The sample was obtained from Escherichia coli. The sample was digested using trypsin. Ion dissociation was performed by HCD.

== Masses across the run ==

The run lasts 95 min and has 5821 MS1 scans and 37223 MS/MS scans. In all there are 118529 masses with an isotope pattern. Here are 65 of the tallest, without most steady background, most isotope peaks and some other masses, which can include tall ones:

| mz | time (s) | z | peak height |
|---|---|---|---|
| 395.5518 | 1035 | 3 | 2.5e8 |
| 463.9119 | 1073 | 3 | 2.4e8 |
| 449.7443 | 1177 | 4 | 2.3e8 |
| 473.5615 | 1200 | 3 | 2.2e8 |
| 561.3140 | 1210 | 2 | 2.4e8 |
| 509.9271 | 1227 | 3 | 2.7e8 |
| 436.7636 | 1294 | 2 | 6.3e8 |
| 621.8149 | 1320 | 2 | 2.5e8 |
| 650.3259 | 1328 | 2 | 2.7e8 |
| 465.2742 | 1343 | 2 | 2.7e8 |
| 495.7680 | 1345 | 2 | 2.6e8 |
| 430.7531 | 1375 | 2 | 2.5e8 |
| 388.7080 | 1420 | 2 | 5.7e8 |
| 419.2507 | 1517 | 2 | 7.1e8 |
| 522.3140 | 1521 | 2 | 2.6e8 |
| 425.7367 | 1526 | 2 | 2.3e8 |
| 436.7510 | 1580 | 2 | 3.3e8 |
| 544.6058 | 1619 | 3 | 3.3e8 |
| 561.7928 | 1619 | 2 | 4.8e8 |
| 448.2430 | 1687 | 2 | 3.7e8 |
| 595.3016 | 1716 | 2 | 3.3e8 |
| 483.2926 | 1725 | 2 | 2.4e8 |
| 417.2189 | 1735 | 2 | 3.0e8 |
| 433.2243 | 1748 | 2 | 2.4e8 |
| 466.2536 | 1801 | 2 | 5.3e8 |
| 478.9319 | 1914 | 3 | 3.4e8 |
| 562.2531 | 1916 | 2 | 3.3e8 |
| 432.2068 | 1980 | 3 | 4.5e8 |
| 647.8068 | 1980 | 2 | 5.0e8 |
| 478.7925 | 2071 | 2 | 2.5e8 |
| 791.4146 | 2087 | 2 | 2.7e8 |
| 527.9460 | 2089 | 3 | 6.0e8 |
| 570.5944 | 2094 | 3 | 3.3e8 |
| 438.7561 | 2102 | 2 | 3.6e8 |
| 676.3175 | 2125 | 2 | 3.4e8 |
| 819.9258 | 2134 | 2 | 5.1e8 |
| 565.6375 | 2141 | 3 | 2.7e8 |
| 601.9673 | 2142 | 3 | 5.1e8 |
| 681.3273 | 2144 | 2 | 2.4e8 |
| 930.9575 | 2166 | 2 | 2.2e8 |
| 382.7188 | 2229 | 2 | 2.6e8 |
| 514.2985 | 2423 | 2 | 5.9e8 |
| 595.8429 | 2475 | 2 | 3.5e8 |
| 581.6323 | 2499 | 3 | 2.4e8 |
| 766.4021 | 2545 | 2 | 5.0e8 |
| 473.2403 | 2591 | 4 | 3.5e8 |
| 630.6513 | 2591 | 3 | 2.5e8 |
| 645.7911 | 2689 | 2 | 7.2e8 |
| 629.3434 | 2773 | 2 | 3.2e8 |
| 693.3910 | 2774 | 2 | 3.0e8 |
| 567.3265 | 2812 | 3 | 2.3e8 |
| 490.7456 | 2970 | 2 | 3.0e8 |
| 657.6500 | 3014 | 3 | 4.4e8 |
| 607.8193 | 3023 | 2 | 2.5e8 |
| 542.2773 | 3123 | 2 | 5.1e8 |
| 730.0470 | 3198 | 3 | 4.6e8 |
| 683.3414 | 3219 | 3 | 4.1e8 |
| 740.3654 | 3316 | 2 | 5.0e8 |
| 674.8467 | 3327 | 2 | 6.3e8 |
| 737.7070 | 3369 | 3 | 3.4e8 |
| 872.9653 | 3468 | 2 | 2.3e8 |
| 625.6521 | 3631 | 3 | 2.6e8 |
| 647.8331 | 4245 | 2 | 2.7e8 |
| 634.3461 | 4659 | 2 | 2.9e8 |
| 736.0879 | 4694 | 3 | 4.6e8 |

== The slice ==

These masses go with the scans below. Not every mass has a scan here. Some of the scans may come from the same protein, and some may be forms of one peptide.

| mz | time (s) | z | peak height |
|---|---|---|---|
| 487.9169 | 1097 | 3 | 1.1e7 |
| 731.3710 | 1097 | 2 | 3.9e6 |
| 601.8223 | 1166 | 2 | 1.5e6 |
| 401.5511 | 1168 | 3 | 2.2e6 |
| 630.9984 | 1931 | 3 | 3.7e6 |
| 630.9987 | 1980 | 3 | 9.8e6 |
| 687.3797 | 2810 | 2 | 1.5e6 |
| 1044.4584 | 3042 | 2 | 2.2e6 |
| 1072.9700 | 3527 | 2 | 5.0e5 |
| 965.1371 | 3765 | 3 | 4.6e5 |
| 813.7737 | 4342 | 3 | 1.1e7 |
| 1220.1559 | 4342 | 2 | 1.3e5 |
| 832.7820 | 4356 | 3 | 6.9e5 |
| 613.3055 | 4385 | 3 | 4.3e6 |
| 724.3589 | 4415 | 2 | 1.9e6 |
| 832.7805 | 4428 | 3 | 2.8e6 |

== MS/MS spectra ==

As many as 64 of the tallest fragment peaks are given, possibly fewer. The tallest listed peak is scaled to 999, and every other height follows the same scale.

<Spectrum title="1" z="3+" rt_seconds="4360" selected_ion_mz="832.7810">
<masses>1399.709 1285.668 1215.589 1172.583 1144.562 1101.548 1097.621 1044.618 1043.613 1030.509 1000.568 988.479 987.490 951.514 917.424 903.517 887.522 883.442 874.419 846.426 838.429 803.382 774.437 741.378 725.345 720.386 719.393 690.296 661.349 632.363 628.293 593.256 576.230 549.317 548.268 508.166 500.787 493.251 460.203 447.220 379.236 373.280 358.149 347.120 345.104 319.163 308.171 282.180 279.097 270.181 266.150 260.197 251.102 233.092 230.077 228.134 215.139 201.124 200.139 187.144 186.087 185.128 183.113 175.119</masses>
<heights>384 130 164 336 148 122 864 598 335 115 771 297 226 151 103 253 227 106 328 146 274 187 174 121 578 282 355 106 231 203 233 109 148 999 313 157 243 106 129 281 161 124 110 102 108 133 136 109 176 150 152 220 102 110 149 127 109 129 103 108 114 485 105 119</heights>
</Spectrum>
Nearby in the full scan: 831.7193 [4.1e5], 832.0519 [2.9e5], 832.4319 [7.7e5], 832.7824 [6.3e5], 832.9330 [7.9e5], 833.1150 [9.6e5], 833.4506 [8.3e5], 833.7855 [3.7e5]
Identified fragments: 549.32 = y11(2+), 1097.62 = y11, 1000.57 = y10, 185.13 = b2, 1399.71 = b12, 719.39 = y7, 1172.58 = b10, 874.42 = b7, 903.52 = y9, 500.79 = y10(2+), 260.20 = y2, 632.36 = y6, 379.24 = internal-PPAL, 266.15 = internal-PPA, 846.43 = a7, 308.17 = y6-NH3(2+), 1285.67 = b11, 201.12 = internal-LS, 228.13 = internal-LN, 373.28 = y3, 186.09 = internal-AN, 358.15 = internal-YH[+57.0215], 282.18 = internal-PAL, 187.14 = y3(2+), 493.25 = internal-H[+57.0215]LGQ, 183.11 = internal-LS-H2O, 200.14 = internal-LN-CO, 347.12 = internal-SGSD
Match: ALANFYH[+57.0215]LGQLNPPALSGSDILK
Reliability: 0.70
Close rivals: other [0.30]
Source protein: Putative dehydratase subunit YjiM (yjiM, P39384), if the peptide is right

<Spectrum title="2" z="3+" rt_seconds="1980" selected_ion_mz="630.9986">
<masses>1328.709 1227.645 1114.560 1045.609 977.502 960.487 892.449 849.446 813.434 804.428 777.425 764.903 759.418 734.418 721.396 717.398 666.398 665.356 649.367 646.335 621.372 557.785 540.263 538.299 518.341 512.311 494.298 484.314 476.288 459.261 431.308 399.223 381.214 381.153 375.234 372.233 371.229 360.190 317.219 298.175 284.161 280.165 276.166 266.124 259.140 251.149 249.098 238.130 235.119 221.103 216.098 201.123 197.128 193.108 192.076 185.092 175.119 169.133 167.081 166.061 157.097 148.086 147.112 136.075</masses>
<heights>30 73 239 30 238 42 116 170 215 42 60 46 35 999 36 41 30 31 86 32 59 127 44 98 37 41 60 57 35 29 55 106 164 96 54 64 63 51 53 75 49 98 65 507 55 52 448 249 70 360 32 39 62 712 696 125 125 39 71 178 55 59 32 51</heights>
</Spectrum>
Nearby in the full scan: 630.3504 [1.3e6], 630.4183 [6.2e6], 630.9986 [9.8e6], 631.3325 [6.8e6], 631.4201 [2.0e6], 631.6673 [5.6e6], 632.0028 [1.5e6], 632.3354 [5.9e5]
Identified fragments: 734.42 = y6, 266.12 = b2, 238.13 = a2, 1114.56 = y9, 977.50 = y8, 813.43 = y14(2+), 849.45 = y7, 557.79 = y9(2+), 185.09 = internal-PS, 175.12 = y1, 399.22 = internal-PSLT, 538.30 = y4, 280.17 = internal-PSL-H2O, 381.15 = internal-HQD, 649.37 = internal-PSLTLH, 298.18 = internal-PSL, 1227.65 = y10, 167.08 = internal-PS-H2O, 276.17 = y2, 197.13 = internal-PV, 777.43 = b7, 157.10 = internal-PS-CO, 259.14 = y2-NH3, 375.23 = y3, 251.15 = internal-LH, 360.19 = internal-PVY, 136.08 = Y immonium, 764.90 = y13(2+), 804.43 = y14-H2O(2+), 717.40 = y6-NH3, 169.13 = internal-PV-CO, 201.12 = internal-SL, 721.40 = y12(2+), 759.42 = b7-H2O, 646.34 = b6-H2O, 459.26 = internal-PVYV
Match: AH[+57.0215]PSLTLHQDPVYVTR
Reliability: 0.55
Close rivals: [+57.0215]-AHPSLTLHQDPVYVTR [0.15]; other [0.30]
Source protein: PEP-dependent dihydroxyacetone kinase, dihydroxyacetone-binding subunit DhaK (dhaK, P76015), if the peptide is right

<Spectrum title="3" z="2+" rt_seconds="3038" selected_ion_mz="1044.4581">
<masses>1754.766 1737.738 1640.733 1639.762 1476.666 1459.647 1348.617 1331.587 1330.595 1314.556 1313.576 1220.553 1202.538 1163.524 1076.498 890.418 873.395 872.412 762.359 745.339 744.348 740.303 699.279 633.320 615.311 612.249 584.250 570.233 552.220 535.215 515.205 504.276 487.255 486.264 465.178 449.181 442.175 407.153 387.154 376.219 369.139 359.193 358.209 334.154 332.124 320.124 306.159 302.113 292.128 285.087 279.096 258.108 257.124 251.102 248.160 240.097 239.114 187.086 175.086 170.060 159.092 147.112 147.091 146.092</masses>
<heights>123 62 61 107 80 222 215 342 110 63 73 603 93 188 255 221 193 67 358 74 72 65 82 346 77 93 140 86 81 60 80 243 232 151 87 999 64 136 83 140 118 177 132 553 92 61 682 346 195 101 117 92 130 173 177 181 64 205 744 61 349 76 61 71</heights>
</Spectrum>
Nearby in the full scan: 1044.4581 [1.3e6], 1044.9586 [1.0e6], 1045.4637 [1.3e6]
Identified fragments: 449.18 = b3, 306.16 = a2, 1220.55 = y10, 334.15 = b2, 762.36 = y6, 159.09 = W immonium, 302.11 = internal-WD, 633.32 = y5, 1331.59 = y11-NH3, 1076.50 = y8, 504.28 = y4, 487.26 = y4-NH3, 1459.65 = y12-NH3, 890.42 = y7, 1348.62 = y11, 292.13 = internal-YQ, 873.40 = y7-NH3, 1163.52 = y9, 240.10 = internal-QE-H2O, 248.16 = y2, 359.19 = y3-NH3, 251.10 = internal-DY-CO, 486.26 = y4-H2O, 584.25 = a4, 376.22 = y3, 407.15 = internal-DYQ, 358.21 = y3-H2O, 257.12 = internal-QQ, 1754.77 = y14, 369.14 = internal-QEE-H2O, 279.10 = internal-DY, 1330.60 = y11-H2O, 612.25 = b4, 1202.54 = y10-H2O, 258.11 = internal-QE, 465.18 = internal-WDY, 387.15 = internal-QEE, 1476.67 = y12, 615.31 = y5-H2O, 147.11 = y1, 745.34 = y6-NH3, 744.35 = y6-H2O, 872.41 = y7-H2O, 740.30 = b5, 1737.74 = y14-NH3, 535.22 = internal-DYQQ
Match: FWDYQQGSWQEEQQTK
Reliability: 0.99
Source protein: PEP-dependent dihydroxyacetone kinase, dihydroxyacetone-binding subunit DhaK (dhaK, P76015)

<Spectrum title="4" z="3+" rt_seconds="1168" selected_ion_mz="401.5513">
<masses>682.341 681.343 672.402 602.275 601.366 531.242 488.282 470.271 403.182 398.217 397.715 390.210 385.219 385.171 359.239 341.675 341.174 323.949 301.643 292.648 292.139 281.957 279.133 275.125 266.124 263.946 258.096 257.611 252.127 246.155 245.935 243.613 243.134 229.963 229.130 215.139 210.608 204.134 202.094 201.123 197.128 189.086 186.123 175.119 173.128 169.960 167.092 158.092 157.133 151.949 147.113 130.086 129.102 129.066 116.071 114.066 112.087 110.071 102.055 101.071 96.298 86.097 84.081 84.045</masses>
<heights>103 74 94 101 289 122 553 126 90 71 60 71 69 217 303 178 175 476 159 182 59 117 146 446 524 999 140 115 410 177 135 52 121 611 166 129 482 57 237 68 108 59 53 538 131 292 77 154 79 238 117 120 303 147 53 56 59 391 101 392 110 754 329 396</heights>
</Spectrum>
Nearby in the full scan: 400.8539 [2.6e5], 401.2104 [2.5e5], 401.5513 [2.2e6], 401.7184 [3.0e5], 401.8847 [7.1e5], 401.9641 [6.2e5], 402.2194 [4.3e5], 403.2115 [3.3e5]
Identified fragments: 86.10 = L/I immonium, 488.28 = y4, 175.12 = y1, 266.12 = b4(2+), 275.13 = b2, 84.05 = E-H2O immonium, 101.07 = Q immonium, 110.07 = H immonium, 359.24 = y3, 601.37 = y5, 202.09 = b3(2+), 385.17 = b3-H2O, 246.16 = y2, 229.13 = y2-NH3, 301.64 = b5(2+), 158.09 = y1-NH3, 215.14 = internal-LE-CO, 470.27 = y4-H2O, 531.24 = b4, 243.13 = internal-LE, 257.61 = b4-NH3(2+), 102.06 = E immonium, 602.28 = b5, 672.40 = y6, 403.18 = b3, 112.09 = R-NH3 immonium
Match: HHQQALEIAR
Reliability: 0.99
Source protein: DNA repair protein RecN (recN, P05824)

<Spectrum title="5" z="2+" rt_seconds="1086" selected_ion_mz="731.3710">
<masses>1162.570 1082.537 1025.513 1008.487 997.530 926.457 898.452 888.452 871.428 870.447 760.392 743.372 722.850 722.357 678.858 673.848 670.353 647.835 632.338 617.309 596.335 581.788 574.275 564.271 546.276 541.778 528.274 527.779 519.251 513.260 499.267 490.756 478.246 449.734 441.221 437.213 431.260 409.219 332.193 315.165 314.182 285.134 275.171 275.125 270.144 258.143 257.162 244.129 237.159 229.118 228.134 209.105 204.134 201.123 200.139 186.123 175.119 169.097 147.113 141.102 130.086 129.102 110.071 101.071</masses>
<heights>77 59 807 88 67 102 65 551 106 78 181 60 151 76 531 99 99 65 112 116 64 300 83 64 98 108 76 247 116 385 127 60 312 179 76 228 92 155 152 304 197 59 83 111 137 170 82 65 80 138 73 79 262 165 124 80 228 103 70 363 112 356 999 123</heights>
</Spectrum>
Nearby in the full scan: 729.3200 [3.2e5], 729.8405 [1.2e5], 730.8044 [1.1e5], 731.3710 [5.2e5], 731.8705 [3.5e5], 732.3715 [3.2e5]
Identified fragments: 110.07 = H immonium, 1025.51 = y8, 888.45 = y7, 513.26 = y8(2+), 581.79 = y9(2+), 437.21 = b4, 175.12 = y1, 760.39 = y6, 201.12 = a2, 409.22 = a4, 722.85 = p-NH3(2+), 229.12 = b2, 101.07 = Q immonium, 617.31 = y10(2+), 519.25 = y4, 632.34 = y5, 275.13 = internal-HH, 871.43 = y7-NH3, 673.85 = y11(2+), 546.28 = a5, 1008.49 = y8-NH3, 574.28 = b5, 870.45 = y7-H2O, 1162.57 = y9, 722.36 = p-H2O(2+), 743.37 = y6-NH3
Match: DLAHHQQLSQER
Reliability: 0.90
Source protein: DNA repair protein RecN (recN, P05824)

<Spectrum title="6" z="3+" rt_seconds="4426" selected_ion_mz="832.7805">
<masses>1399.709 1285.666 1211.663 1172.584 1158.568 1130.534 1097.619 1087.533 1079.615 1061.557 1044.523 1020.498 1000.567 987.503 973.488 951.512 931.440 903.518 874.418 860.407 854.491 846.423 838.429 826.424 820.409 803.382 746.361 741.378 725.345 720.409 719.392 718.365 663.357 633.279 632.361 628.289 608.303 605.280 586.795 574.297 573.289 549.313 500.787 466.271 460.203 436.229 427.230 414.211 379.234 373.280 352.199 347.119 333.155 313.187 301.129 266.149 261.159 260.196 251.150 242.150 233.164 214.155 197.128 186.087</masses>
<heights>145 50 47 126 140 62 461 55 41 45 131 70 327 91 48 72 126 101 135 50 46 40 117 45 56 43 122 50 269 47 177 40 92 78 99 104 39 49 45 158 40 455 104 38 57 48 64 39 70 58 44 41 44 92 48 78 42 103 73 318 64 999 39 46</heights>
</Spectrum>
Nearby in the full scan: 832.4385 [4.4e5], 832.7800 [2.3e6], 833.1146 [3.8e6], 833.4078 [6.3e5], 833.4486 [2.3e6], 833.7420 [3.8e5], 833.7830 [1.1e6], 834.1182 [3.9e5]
Identified fragments: 214.16 = a2, 1097.62 = y11, 549.31 = y11(2+), 1000.57 = y10, 242.15 = b2, 719.39 = y7, 574.30 = b5, 1399.71 = b12, 874.42 = b7, 1044.52 = b9, 1172.58 = b10, 500.79 = y10(2+), 260.20 = y2, 903.52 = y9, 632.36 = y6, 313.19 = b3, 987.50 = b8, 266.15 = internal-PPA, 251.15 = internal-HL, 379.23 = internal-PPAL, 427.23 = b4, 373.28 = y3, 1285.67 = b11, 436.23 = internal-HLGQ, 301.13 = internal-YH, 1211.66 = y12, 186.09 = internal-AN, 586.80 = b10(2+), 333.16 = internal-ANF, 347.12 = internal-SGSD, 1079.62 = y11-H2O, 846.42 = a7, 414.21 = internal-YHL
Match: [+57.0215]-ALANFYHLGQLNPPALSGSDILK
Reliability: 0.70
Close rivals: other [0.30]
Source protein: Putative dehydratase subunit YjiM (yjiM, P39384), if the peptide is right

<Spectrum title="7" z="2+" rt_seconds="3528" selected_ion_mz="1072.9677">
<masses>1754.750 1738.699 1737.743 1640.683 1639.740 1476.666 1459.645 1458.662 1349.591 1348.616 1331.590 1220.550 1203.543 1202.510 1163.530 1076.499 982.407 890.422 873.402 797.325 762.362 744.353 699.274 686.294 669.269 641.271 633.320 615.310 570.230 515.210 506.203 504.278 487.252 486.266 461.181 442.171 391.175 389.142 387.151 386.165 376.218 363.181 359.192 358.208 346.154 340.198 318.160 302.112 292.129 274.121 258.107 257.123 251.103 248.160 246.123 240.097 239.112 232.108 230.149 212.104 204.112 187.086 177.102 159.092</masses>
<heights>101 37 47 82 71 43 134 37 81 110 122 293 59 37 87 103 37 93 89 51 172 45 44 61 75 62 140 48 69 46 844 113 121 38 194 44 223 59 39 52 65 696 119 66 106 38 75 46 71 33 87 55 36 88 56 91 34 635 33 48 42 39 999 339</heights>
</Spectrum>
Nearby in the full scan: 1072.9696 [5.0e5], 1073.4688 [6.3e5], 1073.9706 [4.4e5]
Relative to scan 3, this peptide measures about 57.02 Da heavier. Recurring here: scan 3's y6, y7, y8, y9, y10, y11, y12 and y14. Shifted by that mass: scan 3's b2 to 391.18, b3 to 506.20, b4 to 669.27, b5 to 797.33.
Identified fragments: 177.10 = a1, 506.20 = b3, 363.18 = a2, 159.09 = W immonium, 1220.55 = y10, 391.18 = b2, 762.36 = y6, 633.32 = y5, 1459.65 = y12-NH3, 1331.59 = y11-NH3, 487.25 = y4-NH3, 359.19 = y3-NH3, 504.28 = y4, 1348.62 = y11, 1076.50 = y8, 1754.75 = y14, 890.42 = y7, 240.10 = internal-QE-H2O, 873.40 = y7-NH3, 248.16 = y2, 1163.53 = y9, 258.11 = internal-QE, 669.27 = b4, 292.13 = internal-YQ, 1639.74 = y13, 358.21 = y3-H2O, 376.22 = y3, 641.27 = a4, 1203.54 = y10-NH3, 246.12 = internal-SW-CO, 257.12 = internal-QQ, 386.17 = internal-EQQ, 797.33 = b5, 615.31 = y5-H2O, 1737.74 = y14-NH3, 302.11 = internal-WD, 515.21 = internal-QEEQ, 744.35 = y6-H2O, 1476.67 = y12, 387.15 = internal-QEE, 486.27 = y4-H2O, 1458.66 = y12-H2O, 982.41 = b7, 274.12 = internal-SW, 230.15 = y2-H2O
Match: [+57.0215]-FWDYQQGSWQEEQQTK
Reliability: 0.70
Close rivals: other [0.30]
Source protein: PEP-dependent dihydroxyacetone kinase, dihydroxyacetone-binding subunit DhaK (dhaK, P76015), if the peptide is right

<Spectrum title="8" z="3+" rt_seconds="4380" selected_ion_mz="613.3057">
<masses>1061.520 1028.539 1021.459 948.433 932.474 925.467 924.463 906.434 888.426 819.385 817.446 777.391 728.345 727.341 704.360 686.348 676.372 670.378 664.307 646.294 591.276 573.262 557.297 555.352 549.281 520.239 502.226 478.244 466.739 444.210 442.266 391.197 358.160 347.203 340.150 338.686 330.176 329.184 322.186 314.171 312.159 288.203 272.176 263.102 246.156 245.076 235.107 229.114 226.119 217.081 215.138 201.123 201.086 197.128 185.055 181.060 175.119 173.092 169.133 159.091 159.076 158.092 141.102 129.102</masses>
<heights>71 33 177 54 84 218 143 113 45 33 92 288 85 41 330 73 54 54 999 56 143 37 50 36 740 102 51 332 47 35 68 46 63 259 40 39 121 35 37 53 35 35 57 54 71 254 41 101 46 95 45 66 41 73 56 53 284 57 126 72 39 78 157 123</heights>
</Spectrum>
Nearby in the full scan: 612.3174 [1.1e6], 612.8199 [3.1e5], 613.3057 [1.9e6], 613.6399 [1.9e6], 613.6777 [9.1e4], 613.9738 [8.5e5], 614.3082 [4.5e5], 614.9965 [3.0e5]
Identified fragments: 664.31 = y6, 549.28 = y5, 478.24 = y4, 704.36 = b6, 777.39 = y7, 175.12 = y1, 347.20 = y3, 245.08 = internal-N[+0.9840]E, 1021.46 = y9, 591.28 = b5, 330.18 = y3-NH3, 906.43 = y8, 520.24 = b4, 217.08 = internal-N[+0.9840]E-CO, 817.45 = b7, 932.47 = b8, 158.09 = y1-NH3, 686.35 = b6-H2O, 1061.52 = b9, 246.16 = y2, 442.27 = internal-KEAL, 358.16 = internal-IN[+0.9840]E, 173.09 = internal-TA, 646.29 = y6-H2O, 263.10 = b2, 314.17 = internal-EAL, 502.23 = b4-H2O, 466.74 = b8(2+), 391.20 = b3, 888.43 = y8-H2O, 235.11 = a2, 201.09 = internal-EA, 340.15 = internal-IN[+0.9840]E-H2O, 573.26 = b5-H2O, 329.18 = internal-KEA, 444.21 = internal-DKEA
Match: FDKEALIN[+0.9840]ELDAMTAR
Reliability: 0.99
Source protein: Putative dehydratase subunit YjiM (yjiM, P39384)

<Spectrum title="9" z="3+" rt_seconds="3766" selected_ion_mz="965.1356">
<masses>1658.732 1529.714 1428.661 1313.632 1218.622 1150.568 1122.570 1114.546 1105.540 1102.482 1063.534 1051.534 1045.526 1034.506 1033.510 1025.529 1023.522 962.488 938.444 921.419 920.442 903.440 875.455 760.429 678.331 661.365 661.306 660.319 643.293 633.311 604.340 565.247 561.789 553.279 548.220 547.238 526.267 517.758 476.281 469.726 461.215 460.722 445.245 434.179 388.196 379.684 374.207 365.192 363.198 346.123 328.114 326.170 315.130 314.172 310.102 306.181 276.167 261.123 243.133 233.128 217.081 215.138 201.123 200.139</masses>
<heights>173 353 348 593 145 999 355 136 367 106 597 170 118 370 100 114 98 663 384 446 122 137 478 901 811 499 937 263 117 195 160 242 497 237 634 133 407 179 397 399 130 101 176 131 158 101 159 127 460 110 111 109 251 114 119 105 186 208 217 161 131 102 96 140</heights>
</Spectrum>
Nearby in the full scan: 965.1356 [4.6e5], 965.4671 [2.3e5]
Identified fragments: 1150.57 = y11, 661.31 = b5-NH3, 760.43 = y7, 678.33 = b5, 962.49 = y9, 548.22 = b4-NH3, 1063.53 = y10, 1313.63 = y12, 661.37 = y6, 561.79 = b9(2+), 875.46 = y8, 363.20 = y3, 921.42 = b7-NH3, 526.27 = b8(2+), 469.73 = b7(2+), 476.28 = y4, 938.44 = b7, 1034.51 = b8-NH3, 1105.54 = b9-NH3, 1122.57 = b9, 1529.71 = y14, 1428.66 = y13, 660.32 = b5-H2O, 565.25 = b4, 553.28 = b9-NH3(2+), 243.13 = internal-IE, 261.12 = internal-PY, 276.17 = y2, 517.76 = b8-NH3(2+), 445.25 = internal-PYIA, 1658.73 = y15, 1051.53 = b8, 233.13 = internal-PY-CO, 604.34 = y5, 374.21 = internal-IPY, 388.20 = b6(2+), 1218.62 = b10-NH3, 547.24 = b4-H2O, 217.08 = internal-TD, 434.18 = b3-NH3, 461.22 = b7-NH3(2+), 920.44 = b7-H2O, 1045.53 = y10-H2O, 314.17 = internal-AIE, 328.11 = internal-ETD-H2O, 346.12 = internal-ETD, 215.14 = internal-IE-CO, 460.72 = b7-H2O(2+), 379.68 = b6-NH3(2+), 1033.51 = b8-H2O, 201.12 = internal-LS
Match: QQH[+57.0215]NIPYIAIETDYSTSDVGQLSTR
Reliability: 0.55
Close rivals: [+57.0215]-QQHNIPYIAIETDYSTSDVGQLSTR [0.10]; other [0.35]
Source protein: Putative dehydratase subunit YjiM (yjiM, P39384), if the peptide is right

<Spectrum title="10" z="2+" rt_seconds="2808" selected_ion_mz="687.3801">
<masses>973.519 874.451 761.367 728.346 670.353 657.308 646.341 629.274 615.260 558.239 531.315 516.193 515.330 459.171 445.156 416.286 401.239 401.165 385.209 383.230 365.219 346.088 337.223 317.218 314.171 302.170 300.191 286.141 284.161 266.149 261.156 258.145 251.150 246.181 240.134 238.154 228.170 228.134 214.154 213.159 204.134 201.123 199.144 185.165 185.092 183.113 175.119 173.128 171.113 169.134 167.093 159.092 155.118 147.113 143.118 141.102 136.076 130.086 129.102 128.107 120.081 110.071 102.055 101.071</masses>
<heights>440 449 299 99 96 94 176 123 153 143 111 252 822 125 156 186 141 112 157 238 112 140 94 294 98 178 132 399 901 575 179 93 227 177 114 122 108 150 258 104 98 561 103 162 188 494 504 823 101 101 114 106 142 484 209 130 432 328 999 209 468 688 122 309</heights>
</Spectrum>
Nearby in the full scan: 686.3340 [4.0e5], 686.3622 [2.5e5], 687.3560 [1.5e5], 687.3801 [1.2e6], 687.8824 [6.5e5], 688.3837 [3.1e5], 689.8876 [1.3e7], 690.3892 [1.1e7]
Identified fragments: 129.10 = y1-H2O, 284.16 = b3-H2O, 173.13 = a2, 201.12 = b2, 183.11 = b2-H2O, 147.11 = y1, 874.45 = y8, 973.52 = y9, 286.14 = internal-DVA, 130.09 = y1-NH3, 761.37 = y7, 317.22 = y3, 383.23 = b4-H2O, 416.29 = y4, 302.17 = b3, 246.18 = y2, 646.34 = y6, 385.21 = internal-DVAV, 445.16 = internal-DDDV, 401.24 = b4, 346.09 = internal-DDD, 300.19 = y3-NH3, 459.17 = internal-IDDD, 401.17 = internal-DDVA, 531.32 = y5, 228.17 = y2-H2O
Match: VTTVVIDDDVAVK
Reliability: 0.99
Source protein: PEP-dependent dihydroxyacetone kinase, dihydroxyacetone-binding subunit DhaK (dhaK, P76015)

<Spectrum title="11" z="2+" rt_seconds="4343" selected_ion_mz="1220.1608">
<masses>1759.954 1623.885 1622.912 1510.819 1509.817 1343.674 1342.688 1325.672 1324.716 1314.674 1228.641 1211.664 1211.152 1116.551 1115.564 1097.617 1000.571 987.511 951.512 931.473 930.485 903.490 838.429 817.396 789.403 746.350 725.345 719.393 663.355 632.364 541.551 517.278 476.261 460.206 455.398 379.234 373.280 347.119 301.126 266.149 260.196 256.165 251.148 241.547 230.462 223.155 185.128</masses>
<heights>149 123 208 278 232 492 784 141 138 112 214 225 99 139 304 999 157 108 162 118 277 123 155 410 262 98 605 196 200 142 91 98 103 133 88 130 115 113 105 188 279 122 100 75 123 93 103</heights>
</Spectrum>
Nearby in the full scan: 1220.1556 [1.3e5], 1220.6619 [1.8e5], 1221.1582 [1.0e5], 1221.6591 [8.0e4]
Identified fragments: 1097.62 = y11, 1342.69 = b12, 817.40 = b7, 1115.56 = b10, 260.20 = y2, 1510.82 = y15 iso1, 930.49 = b8, 789.40 = a7, 1509.82 = y15, 1211.66 = y12, 1228.64 = b11, 1622.91 = y16, 719.39 = y7, 266.15 = internal-PPA, 1000.57 = y10, 1759.95 = y17, 632.36 = y6, 1325.67 = b12-NH3, 379.23 = internal-PPAL, 256.17 = b3, 373.28 = y3, 347.12 = internal-SGSD, 987.51 = b9, 185.13 = b2, 251.15 = internal-HL, 1211.15 = p-H2O(2+), 517.28 = b5, 223.16 = internal-HL-CO
Match: ALANFYHLGQLNPPALSGSDILK
Reliability: 0.99
Source protein: Putative dehydratase subunit YjiM (yjiM, P39384)

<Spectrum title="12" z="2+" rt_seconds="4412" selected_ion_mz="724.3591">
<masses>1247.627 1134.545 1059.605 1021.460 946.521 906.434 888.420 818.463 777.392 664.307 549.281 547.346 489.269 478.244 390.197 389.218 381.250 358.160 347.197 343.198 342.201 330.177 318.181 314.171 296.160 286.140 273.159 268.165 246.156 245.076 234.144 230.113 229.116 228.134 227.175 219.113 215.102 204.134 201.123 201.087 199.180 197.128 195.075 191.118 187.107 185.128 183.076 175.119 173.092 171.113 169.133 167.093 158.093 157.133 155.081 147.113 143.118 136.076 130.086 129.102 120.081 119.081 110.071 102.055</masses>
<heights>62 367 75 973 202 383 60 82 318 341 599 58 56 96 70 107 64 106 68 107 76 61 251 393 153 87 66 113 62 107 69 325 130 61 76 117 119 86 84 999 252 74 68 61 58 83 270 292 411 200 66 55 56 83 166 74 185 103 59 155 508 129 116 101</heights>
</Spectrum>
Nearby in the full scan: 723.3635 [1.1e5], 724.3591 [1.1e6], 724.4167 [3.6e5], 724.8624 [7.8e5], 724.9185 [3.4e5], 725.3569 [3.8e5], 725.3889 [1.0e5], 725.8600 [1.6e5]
Relative to scan 8, the neutral mass is about 390.19 Da lighter. The peaks in common include that scan's y1, y2, y4, y5, y6, y7, y8 and y9. Shifted by that mass: scan 8's b5 to 201.09 (b2 here), b6 to 314.17 (b3 here).
Identified fragments: 201.09 = b2, 1021.46 = y9, 549.28 = y5, 173.09 = a2, 314.17 = b3, 906.43 = y8, 1134.55 = y10, 664.31 = y6, 777.39 = y7, 175.12 = y1, 183.08 = b2-H2O, 199.18 = internal-LI-CO, 296.16 = b3-H2O, 229.12 = internal-IN[+0.9840], 245.08 = internal-N[+0.9840]E, 358.16 = internal-IN[+0.9840]E, 102.06 = a1, 478.24 = y4, 201.12 = internal-IN[+0.9840]-CO, 157.13 = internal-AL-CO, 185.13 = internal-AL, 342.20 = internal-LIN[+0.9840], 227.18 = internal-LI, 1247.63 = y11, 246.16 = y2, 330.18 = y3-NH3, 888.42 = y8-H2O, 158.09 = y1-NH3
Match: EALIN[+0.9840]ELDAMTAR
Reliability: 0.99
Source protein: Putative dehydratase subunit YjiM (yjiM, P39384)

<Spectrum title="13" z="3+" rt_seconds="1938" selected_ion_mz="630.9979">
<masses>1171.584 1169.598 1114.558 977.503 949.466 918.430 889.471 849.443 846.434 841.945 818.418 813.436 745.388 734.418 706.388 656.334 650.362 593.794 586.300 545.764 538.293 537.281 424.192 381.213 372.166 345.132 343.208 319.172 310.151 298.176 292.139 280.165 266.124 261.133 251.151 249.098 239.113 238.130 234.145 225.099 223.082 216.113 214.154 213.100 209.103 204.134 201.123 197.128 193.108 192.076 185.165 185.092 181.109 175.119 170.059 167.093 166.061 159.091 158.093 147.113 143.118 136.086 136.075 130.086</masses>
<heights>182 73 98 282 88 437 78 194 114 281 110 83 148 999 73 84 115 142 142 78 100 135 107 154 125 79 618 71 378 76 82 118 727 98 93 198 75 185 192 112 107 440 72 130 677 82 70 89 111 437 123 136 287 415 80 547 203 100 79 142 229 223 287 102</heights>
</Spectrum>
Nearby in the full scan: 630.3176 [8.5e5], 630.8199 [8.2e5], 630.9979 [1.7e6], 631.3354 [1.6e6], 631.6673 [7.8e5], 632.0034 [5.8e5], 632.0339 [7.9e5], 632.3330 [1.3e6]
Identified fragments: 734.42 = y6, 209.10 = b2, 175.12 = y1, 181.11 = a2, 136.08 = Y immonium, 977.50 = y8, 841.95 = y14(2+), 849.44 = y7, 1171.58 = y9, 586.30 = y9(2+), 537.28 = internal-TLH[+57.0215]Q, 280.17 = internal-PSL-H2O, 538.29 = y4, 158.09 = y1-NH3, 298.18 = internal-PSL, 706.39 = internal-PSLTLH[+57.0215]
Match: AHPSLTLH[+57.0215]QDPVYVTR
Reliability: 0.40
Close rivals: other [0.60]
Source protein: PEP-dependent dihydroxyacetone kinase, dihydroxyacetone-binding subunit DhaK (dhaK, P76015), if the peptide is right

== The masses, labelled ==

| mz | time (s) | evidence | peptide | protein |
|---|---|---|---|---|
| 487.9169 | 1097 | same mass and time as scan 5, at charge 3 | DLAHHQQLSQER | recN |
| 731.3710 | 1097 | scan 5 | DLAHHQQLSQER | recN |
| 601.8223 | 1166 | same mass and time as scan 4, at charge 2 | HHQQALEIAR | recN |
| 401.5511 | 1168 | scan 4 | HHQQALEIAR | recN |
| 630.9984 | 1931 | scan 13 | AHPSLTLH[+57.0215]QDPVYVTR (only a guess) | dhaK, if the peptide is right |
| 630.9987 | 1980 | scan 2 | AH[+57.0215]PSLTLHQDPVYVTR (uncertain) | dhaK, if the peptide is right |
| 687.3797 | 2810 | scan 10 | VTTVVIDDDVAVK | dhaK |
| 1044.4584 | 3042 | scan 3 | FWDYQQGSWQEEQQTK | dhaK |
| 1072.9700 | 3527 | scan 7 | [+57.0215]-FWDYQQGSWQEEQQTK (uncertain) | dhaK, if the peptide is right |
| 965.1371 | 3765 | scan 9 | QQH[+57.0215]NIPYIAIETDYSTSDVGQLSTR (uncertain) | yjiM, if the peptide is right |
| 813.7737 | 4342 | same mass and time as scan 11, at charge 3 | ALANFYHLGQLNPPALSGSDILK | yjiM |
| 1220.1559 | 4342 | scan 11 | ALANFYHLGQLNPPALSGSDILK | yjiM |
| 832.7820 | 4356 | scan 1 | ALANFYH[+57.0215]LGQLNPPALSGSDILK (uncertain) | yjiM, if the peptide is right |
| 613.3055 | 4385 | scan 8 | FDKEALIN[+0.9840]ELDAMTAR | yjiM |
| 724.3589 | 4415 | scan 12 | EALIN[+0.9840]ELDAMTAR | yjiM |
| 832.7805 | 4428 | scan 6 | [+57.0215]-ALANFYHLGQLNPPALSGSDILK (uncertain) | yjiM, if the peptide is right |

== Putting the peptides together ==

- Scans 3 and 10: 2 peptides of PEP-dependent dihydroxyacetone kinase, dihydroxyacetone-binding subunit DhaK (dhaK, P76015). These scans cover residues 127-139 and 254-269 of its 356 residues. Scans 2, 7 and 13 may belong here too.
- Scans 4 and 5: 2 peptides of DNA repair protein RecN (recN, P05824). These scans cover residues 172-183 and 353-362 of its 553 residues.
- Scans 8, 11 and 12: 3 peptides of Putative dehydratase subunit YjiM (yjiM, P39384). These scans cover residues 179-201 and 210-225 of its 383 residues. Scans 1, 6 and 9 may belong here too.